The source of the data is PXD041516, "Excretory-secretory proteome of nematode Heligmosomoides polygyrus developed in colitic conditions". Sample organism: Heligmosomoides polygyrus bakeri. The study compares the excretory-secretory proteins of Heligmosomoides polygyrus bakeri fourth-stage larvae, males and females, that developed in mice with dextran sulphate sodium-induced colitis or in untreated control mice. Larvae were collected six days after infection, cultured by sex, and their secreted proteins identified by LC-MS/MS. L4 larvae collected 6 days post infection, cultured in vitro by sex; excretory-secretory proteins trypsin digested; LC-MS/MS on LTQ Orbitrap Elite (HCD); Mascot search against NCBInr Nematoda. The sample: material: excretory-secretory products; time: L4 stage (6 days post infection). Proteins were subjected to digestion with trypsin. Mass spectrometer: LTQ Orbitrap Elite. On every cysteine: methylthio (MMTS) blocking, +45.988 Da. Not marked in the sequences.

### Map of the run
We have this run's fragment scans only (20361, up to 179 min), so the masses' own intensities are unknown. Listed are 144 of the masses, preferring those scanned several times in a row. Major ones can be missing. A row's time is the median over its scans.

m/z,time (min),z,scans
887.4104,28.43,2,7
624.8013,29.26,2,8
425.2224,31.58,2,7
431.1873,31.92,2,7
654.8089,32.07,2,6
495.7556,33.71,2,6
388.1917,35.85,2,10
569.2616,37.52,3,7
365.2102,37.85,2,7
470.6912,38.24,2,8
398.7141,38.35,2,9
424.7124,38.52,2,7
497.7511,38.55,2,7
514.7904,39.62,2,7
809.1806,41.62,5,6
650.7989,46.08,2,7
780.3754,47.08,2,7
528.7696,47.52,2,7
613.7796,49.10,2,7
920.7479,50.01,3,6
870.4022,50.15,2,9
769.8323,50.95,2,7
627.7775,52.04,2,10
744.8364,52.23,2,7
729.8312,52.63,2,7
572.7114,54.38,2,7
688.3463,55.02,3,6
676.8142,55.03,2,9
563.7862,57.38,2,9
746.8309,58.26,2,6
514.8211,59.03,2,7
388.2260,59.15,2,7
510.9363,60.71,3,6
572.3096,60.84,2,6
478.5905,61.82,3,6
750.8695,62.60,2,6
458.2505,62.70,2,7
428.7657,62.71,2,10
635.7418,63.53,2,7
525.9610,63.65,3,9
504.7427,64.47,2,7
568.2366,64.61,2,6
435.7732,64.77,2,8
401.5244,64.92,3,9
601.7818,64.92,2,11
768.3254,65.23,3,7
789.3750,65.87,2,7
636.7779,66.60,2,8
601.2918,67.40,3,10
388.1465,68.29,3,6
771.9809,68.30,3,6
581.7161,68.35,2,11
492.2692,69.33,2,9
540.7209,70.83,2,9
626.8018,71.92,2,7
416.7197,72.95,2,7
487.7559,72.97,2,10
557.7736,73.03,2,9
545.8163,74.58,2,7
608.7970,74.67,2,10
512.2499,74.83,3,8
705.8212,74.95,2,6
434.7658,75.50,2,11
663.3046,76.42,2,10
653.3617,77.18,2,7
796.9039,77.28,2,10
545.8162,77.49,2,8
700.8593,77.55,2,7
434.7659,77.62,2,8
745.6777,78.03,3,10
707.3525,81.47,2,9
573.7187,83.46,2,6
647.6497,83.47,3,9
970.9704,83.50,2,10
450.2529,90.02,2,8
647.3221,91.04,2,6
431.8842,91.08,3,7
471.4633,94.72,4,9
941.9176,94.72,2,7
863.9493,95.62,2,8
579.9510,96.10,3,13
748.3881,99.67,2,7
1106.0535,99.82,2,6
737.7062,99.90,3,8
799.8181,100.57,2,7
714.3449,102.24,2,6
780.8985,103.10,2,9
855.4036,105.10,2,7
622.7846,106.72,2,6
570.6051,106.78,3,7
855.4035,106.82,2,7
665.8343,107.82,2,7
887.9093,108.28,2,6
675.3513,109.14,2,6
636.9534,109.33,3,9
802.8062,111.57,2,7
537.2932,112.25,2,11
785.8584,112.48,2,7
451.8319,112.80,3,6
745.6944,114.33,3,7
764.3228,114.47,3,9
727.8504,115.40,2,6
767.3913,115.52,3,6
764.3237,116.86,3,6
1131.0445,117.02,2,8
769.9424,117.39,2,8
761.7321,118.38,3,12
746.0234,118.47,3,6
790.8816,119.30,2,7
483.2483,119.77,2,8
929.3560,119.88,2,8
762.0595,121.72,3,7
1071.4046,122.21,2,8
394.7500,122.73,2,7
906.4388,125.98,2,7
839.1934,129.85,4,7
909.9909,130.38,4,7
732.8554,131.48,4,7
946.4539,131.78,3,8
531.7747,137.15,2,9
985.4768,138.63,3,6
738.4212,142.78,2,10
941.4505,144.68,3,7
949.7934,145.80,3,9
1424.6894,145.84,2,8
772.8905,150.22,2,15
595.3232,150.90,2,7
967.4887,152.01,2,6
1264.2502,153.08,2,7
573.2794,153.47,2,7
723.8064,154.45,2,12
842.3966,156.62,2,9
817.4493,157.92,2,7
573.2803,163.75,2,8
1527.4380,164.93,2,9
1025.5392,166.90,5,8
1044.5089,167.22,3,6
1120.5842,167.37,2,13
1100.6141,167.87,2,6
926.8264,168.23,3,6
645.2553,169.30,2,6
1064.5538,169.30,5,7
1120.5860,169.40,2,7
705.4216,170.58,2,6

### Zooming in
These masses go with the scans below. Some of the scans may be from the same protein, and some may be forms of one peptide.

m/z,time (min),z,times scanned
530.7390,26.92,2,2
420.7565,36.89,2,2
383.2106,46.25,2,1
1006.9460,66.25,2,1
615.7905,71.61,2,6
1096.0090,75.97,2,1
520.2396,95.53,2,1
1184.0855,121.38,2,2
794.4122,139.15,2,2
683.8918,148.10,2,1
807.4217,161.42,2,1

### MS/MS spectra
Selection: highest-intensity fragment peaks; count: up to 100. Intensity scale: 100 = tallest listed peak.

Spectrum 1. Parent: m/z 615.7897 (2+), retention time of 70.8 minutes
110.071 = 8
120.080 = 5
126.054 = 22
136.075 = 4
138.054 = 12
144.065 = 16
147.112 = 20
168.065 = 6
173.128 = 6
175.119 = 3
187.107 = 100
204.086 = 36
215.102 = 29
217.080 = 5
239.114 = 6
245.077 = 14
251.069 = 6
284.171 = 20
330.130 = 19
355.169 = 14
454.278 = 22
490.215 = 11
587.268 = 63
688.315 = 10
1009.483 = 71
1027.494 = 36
Annotation: nothing assigned
Suggested sequence: no reliable match

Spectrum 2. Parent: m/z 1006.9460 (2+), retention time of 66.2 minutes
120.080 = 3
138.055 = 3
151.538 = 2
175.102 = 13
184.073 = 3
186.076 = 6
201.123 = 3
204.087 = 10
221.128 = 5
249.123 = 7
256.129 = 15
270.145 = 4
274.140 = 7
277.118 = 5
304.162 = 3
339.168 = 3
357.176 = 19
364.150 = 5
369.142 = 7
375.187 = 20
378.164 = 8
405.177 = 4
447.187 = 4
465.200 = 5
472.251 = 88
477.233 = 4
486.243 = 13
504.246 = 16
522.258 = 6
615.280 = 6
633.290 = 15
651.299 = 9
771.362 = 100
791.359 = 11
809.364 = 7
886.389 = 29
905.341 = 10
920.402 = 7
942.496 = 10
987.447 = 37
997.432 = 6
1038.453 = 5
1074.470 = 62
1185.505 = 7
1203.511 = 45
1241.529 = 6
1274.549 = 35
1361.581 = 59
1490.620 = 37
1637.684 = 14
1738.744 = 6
Annotation: 120.080 [immonium F], 201.123 [int VT], 221.128 [int TF-CO], 249.123 [int TF], 256.129 [b3-H2O], 274.140 [b3], 277.118 [int FE], 304.162 [y2], 357.176 [b4-H2O], 364.150 [int FES], 375.187 [b4], 378.164 [int TFE], 465.200 [int TFES], 472.251 [y4], 477.233 [int VTFE], 504.246 [b5-H2O], 522.258 [b5], 633.290 [b6-H2O], 651.299 [b6], 771.362 [y7], 791.359 [b8-H2O], 809.364 [b8], 886.389 [y8], 920.402 [b9-H2O], 987.447 [y9], 997.432 [prec-H2O(2+)], 1074.470 [y10], 1185.505 [y11-H2O], 1203.511 [y11], 1241.529 [b12], 1274.549 [y12], 1361.581 [y13], 1490.620 [y14], 1637.684 [b16], 1738.744 [y16]
Suggested sequence: SSVTFESAESTDPSDPAER at M+1 (99%)
Source protein: Intermediate filament tail domain protein (A0A183F2R8)

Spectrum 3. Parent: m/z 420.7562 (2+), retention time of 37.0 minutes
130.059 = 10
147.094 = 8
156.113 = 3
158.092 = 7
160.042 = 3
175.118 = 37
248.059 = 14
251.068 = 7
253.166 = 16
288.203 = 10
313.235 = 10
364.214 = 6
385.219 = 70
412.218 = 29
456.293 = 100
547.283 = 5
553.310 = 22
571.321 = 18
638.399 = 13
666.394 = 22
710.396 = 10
Annotation: 158.092 [y1-NH3], 175.118 [y1], 288.203 [y2], 385.219 [b3], 456.293 [y4], 553.310 [b5], 638.399 [a6], 666.394 [b6]
Suggested sequence: EVRPALR (40%)
Source protein: Neur_chan_LBD domain-containing protein (HPBE_LOCUS19517, A0A183GBN1), if the peptide is right

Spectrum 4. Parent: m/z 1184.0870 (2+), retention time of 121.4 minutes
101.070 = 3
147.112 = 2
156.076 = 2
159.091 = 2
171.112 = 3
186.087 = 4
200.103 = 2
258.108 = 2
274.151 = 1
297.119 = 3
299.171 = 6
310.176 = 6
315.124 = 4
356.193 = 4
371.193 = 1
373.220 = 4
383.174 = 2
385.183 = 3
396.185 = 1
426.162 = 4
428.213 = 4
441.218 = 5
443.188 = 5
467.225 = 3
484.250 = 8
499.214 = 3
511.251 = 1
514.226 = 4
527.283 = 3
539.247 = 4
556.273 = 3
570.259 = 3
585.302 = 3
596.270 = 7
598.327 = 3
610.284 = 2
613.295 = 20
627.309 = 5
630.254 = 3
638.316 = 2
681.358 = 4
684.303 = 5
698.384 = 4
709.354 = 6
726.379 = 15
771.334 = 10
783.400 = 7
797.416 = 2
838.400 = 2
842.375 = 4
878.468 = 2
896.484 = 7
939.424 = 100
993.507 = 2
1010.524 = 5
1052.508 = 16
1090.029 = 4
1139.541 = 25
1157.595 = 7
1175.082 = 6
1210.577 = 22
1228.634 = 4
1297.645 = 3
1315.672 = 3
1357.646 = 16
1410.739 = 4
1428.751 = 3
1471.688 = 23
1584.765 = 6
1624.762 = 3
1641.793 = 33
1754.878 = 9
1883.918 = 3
Annotation: 101.070 [immonium Q], 147.112 [y1], 171.112 [b2], 186.087 [int QG], 200.103 [int AQ], 258.108 [int QE], 299.171 [b3], 310.176 [y2], 356.193 [b4], 371.193 [int QEI], 385.183 [int AQGQ], 428.213 [int GQEI], 441.218 [y3], 443.188 [int QGQE], 467.225 [b5-NH3], 484.250 [b5], 499.214 [int PASNE], 570.259 [y4], 585.302 [a6], 596.270 [b6-NH3], 613.295 [b6], 630.254 [int PASNEM], 684.303 [y5], 698.384 [a7], 709.354 [b7-NH3], 726.379 [b7], 771.334 [y6], 783.400 [b8], 842.375 [y7], 878.468 [b9-H2O], 896.484 [b9], 939.424 [y8], 993.507 [b10-NH3], 1010.524 [b10], 1052.508 [y9], 1090.029 [y20-H2O(2+)], 1139.541 [y10], 1157.595 [b11], 1175.082 [prec-H2O(2+)], 1210.577 [y11], 1228.634 [b12], 1297.645 [b13-H2O], 1315.672 [b13], 1357.646 [y12], 1410.739 [b14-H2O], 1428.751 [b14], 1471.688 [y13], 1584.765 [y14], 1624.762 [y15-NH3], 1641.793 [y15], 1754.878 [y16], 1883.918 [y17]
Suggested sequence: VAQGQEIGLNFASLPASNEMYK (99%)
Source protein: SCP domain-containing protein (HPBE_LOCUS7372, A0A3P7XCT8)

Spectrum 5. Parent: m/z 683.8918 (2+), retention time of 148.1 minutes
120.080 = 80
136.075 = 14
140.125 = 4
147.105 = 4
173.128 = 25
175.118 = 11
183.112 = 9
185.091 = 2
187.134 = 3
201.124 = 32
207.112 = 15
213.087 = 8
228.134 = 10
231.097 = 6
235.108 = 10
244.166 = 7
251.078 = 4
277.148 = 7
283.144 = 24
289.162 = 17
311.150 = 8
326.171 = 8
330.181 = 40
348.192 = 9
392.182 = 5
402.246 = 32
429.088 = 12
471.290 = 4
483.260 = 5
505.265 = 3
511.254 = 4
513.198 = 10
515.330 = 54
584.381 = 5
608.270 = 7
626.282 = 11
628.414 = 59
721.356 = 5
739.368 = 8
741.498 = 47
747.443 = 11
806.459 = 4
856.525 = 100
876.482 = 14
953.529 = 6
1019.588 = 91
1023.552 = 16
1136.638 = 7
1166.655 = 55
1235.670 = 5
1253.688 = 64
Annotation: 120.080 [immonium F], 136.075 [immonium Y], 173.128 [a2], 175.118 [y1], 183.112 [b2-H2O], 201.124 [b2], 207.112 [int SF-CO], 228.134 [int LN], 235.108 [int SF], 289.162 [y2], 330.181 [b3-H2O], 348.192 [b3], 392.182 [int YDL], 402.246 [y3], 483.260 [a4], 505.265 [int YDLL], 511.254 [b4], 513.198 [int SFYD], 515.330 [y4], 608.270 [b5-H2O], 626.282 [b5], 628.414 [y5], 721.356 [b6-H2O], 739.368 [b6], 741.498 [y6], 856.525 [y7], 1019.588 [y8], 1166.655 [y9], 1235.670 [y10-H2O], 1253.688 [y10]
Suggested sequence: ISFYDLLLLNR (99%)
Source protein: ZnMc domain-containing protein (HPBE_LOCUS19365, A0A183GBA5)

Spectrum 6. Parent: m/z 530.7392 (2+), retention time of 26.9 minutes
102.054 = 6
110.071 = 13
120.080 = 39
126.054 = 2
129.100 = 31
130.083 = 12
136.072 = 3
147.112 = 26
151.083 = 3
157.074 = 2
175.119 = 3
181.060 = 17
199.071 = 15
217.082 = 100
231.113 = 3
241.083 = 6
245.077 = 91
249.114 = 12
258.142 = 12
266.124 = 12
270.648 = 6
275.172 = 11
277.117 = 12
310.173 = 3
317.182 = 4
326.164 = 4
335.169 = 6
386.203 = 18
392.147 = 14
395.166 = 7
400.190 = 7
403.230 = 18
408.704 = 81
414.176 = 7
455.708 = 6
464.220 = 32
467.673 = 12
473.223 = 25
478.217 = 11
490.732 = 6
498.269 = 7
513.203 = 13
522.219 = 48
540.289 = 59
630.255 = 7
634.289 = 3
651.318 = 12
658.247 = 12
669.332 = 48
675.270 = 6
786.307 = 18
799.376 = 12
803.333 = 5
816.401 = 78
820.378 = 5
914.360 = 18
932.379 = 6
Annotation: 102.054 [immonium E], 110.071 [immonium H], 120.080 [immonium F], 147.112 [y1], 217.082 [a2], 245.077 [b2], 258.142 [y2-NH3], 266.124 [int HQ], 270.648 [y4(2+)], 275.172 [y2], 277.117 [int EF], 326.164 [y5-H2O(2+)], 335.169 [y5(2+)], 386.203 [y3-NH3], 392.147 [b3], 395.166 [int EHQ], 400.190 [y6-NH3(2+)], 403.230 [y3], 408.704 [y6(2+)], 414.176 [int FEH], 464.220 [y7-H2O(2+)], 473.223 [y7(2+)], 540.289 [y4], 630.255 [a5], 651.318 [y5-H2O], 658.247 [b5], 669.332 [y5], 786.307 [b6], 799.376 [y6-NH3], 816.401 [y6], 914.360 [b7]
Suggested sequence: DEFEHQQK (99%)
Source protein: Heat shock protein 70 (HPBE_LOCUS9589, A0A183FPM9)

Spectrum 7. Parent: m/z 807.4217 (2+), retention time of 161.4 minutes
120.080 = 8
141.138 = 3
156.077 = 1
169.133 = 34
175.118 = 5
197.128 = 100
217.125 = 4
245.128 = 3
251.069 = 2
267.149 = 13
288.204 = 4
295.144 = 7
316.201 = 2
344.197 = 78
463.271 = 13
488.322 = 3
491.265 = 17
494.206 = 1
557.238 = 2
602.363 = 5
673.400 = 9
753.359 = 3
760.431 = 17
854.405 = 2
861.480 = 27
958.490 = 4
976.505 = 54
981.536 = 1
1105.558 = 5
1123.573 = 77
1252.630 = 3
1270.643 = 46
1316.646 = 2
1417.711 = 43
Annotation: 120.080 [immonium F], 169.133 [a2], 175.118 [y1], 197.128 [b2], 267.149 [int FF-CO], 288.204 [y2], 295.144 [int FF], 316.201 [a3], 344.197 [b3], 463.271 [a4], 488.322 [y4], 491.265 [b4], 557.238 [int FFFD], 602.363 [y5], 673.400 [y6], 753.359 [b6], 760.431 [y7], 854.405 [b7], 861.480 [y8], 958.490 [y9-H2O], 976.505 [y9], 1105.558 [y10-H2O], 1123.573 [y10], 1252.630 [y11-H2O], 1270.643 [y11], 1417.711 [y12]
Suggested sequence: [Delta:H(2)C(2)]-VAFFFDTSANSLLR (85%)
Source protein: ZnMc domain-containing protein (HPBE_LOCUS19365, A0A183GBA5)

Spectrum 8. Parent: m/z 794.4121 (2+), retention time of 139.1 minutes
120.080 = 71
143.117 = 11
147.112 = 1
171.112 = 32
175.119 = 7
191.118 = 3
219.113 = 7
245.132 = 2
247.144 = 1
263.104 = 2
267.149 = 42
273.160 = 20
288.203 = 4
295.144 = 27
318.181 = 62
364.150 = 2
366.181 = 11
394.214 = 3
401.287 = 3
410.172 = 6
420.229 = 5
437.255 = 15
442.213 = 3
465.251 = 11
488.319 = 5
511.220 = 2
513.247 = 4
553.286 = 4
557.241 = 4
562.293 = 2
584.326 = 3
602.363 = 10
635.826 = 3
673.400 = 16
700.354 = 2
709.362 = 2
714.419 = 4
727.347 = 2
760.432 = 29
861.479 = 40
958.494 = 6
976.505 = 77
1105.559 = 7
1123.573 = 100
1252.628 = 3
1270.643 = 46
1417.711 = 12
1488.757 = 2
Relative to scan 7, the neutral mass is about 26.02 Da lighter. Recurring here: scan 7's y5, y6, y7, y8, y9, y10, y11 and y12. Shifted by that mass: that scan's b2 to 171.112, b3 to 318.181, b4 to 465.251, b6 to 727.347.
Annotation: 120.080 [immonium F], 143.117 [a2], 171.112 [b2], 175.119 [y1], 191.118 [int AF-CO], 219.113 [int AF], 263.104 [int FD], 267.149 [int FF-CO], 288.203 [y2], 295.144 [int FF], 318.181 [b3], 364.150 [int FDT], 366.181 [int AFF], 401.287 [y3], 410.172 [int FFD], 437.255 [a4], 442.213 [int FFF], 465.251 [b4], 488.319 [y4], 511.220 [int FFDT], 513.247 [int AFFF], 553.286 [y10-H2O(2+)], 557.241 [int FFFD], 562.293 [y10(2+)], 602.363 [y5], 635.826 [y11(2+)], 673.400 [y6], 700.354 [y12-H2O(2+)], 709.362 [y12(2+)], 727.347 [b6], 760.432 [y7], 861.479 [y8], 958.494 [y9-H2O], 976.505 [y9], 1105.559 [y10-H2O], 1123.573 [y10], 1252.628 [y11-H2O], 1270.643 [y11], 1417.711 [y12], 1488.757 [y13]
Suggested sequence: VAFFFDTSANSLLR (99%)
Source protein: ZnMc domain-containing protein (HPBE_LOCUS19365, A0A183GBA5)

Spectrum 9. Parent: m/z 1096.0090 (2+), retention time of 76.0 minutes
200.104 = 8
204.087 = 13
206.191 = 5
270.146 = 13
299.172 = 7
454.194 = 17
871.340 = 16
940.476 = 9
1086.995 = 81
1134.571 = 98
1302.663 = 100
Annotation: 200.104 [b2], 270.146 [int PAT], 299.172 [b3], 454.194 [b5-NH3], 871.340 [b9-H2O], 940.476 [y9], 1086.995 [prec-H2O(2+)], 1134.571 [y11], 1302.663 [y13]
Suggested sequence: QAVDGCPATPAPPPSHGMNVAK (60%)
Source protein: SCP domain-containing protein (HPBE_LOCUS7372, A0A3P7XCT8), if the peptide is right

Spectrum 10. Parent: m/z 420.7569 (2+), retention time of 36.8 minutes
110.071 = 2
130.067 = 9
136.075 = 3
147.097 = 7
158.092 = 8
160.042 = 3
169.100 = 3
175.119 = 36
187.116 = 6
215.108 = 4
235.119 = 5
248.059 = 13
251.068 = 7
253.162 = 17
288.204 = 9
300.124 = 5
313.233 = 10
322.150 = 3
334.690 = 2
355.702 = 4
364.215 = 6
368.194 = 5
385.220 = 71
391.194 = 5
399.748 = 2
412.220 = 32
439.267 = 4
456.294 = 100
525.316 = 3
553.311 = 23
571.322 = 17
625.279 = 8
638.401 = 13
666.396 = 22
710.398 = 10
Annotation: 158.092 [y1-NH3], 175.119 [y1], 288.204 [y2], 368.194 [b3-NH3], 385.220 [b3], 439.267 [y4-NH3], 456.294 [y4], 525.316 [a5], 553.311 [b5], 638.401 [a6], 666.396 [b6]
Suggested sequence: EVRPALR (55%)
Source protein: Neur_chan_LBD domain-containing protein (HPBE_LOCUS19517, A0A183GBN1), if the peptide is right

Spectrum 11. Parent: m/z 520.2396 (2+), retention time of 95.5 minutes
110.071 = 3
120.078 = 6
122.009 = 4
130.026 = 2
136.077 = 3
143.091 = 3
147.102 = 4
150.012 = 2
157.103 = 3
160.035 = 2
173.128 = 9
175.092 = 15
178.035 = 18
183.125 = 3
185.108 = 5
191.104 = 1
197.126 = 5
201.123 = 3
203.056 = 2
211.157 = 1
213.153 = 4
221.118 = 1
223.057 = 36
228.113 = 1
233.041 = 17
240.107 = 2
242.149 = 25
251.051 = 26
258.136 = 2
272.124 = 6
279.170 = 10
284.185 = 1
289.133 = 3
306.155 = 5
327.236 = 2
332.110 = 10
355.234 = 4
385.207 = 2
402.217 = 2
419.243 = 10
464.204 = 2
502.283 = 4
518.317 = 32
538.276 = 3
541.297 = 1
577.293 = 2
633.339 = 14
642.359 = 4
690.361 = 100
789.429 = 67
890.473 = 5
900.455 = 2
Annotation: 122.009 [a1], 173.128 [int TV-CO], 201.123 [int TV], 223.057 [a2], 233.041 [b2-H2O], 251.051 [b2], 272.124 [int VGD], 289.133 [y2-NH3], 306.155 [y2], 332.110 [b3-H2O], 385.207 [int GDVL], 402.217 [y3-NH3], 419.243 [y3], 518.317 [y4], 633.339 [y5], 690.361 [y6], 789.429 [y7], 890.473 [y8]
Suggested sequence: CTVGDVLMR (99%)
Source protein: Uncharacterized protein (HPBE_LOCUS7009, A0A3P7X8X1)

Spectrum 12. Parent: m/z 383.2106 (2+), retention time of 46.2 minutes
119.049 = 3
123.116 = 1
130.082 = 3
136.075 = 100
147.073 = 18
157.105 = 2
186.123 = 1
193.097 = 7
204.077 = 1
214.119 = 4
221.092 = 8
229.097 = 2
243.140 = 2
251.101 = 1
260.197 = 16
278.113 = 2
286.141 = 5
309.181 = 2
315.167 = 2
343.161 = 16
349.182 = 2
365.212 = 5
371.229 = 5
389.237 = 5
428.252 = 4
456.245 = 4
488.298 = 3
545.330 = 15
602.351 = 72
Annotation: 136.075 [immonium Y], 193.097 [a2], 214.119 [int GGV], 221.092 [b2], 260.197 [y2], 278.113 [b3], 286.141 [int GVE], 343.161 [int GGVE], 371.229 [y3-H2O], 389.237 [y3], 545.330 [y5], 602.351 [y6]
Suggested sequence: YGGVEIK (99%)
Source protein: ZnMc domain-containing protein (HPBE_LOCUS19365, A0A183GBA5)

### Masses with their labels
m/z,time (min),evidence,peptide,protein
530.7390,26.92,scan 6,DEFEHQQK,Heat shock protein 70 (A0A183FPM9)
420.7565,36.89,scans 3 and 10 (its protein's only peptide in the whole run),EVRPALR (uncertain),"Neur_chan_LBD domain-containing protein (A0A183GBN1), if the peptide is right (rests on one peptide)"
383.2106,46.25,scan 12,YGGVEIK,ZnMc domain-containing protein (A0A183GBA5)
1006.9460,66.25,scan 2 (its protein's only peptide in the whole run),SSVTFESAESTDPSDPAER at M+1,Intermediate filament tail domain protein (A0A183F2R8) (rests on one peptide)
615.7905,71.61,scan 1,not assigned,-
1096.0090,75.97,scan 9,QAVDGCPATPAPPPSHGMNVAK (uncertain),"SCP domain-containing protein (A0A3P7XCT8), if the peptide is right"
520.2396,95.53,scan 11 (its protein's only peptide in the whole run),CTVGDVLMR,Uncharacterized protein (A0A3P7X8X1) (rests on one peptide)
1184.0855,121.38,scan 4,VAQGQEIGLNFASLPASNEMYK,SCP domain-containing protein (A0A3P7XCT8)
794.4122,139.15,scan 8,VAFFFDTSANSLLR,ZnMc domain-containing protein (A0A183GBA5)
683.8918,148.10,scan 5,ISFYDLLLLNR,ZnMc domain-containing protein (A0A183GBA5)
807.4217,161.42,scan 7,[Delta:H(2)C(2)]-VAFFFDTSANSLLR,ZnMc domain-containing protein (A0A183GBA5)

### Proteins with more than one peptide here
- Scans 5, 7, 8 and 12: 3 peptides of ZnMc domain-containing protein (HPBE_LOCUS19365, A0A183GBA5). These scans cover residues 27-40, 166-176 and 307-313 of its 396 residues.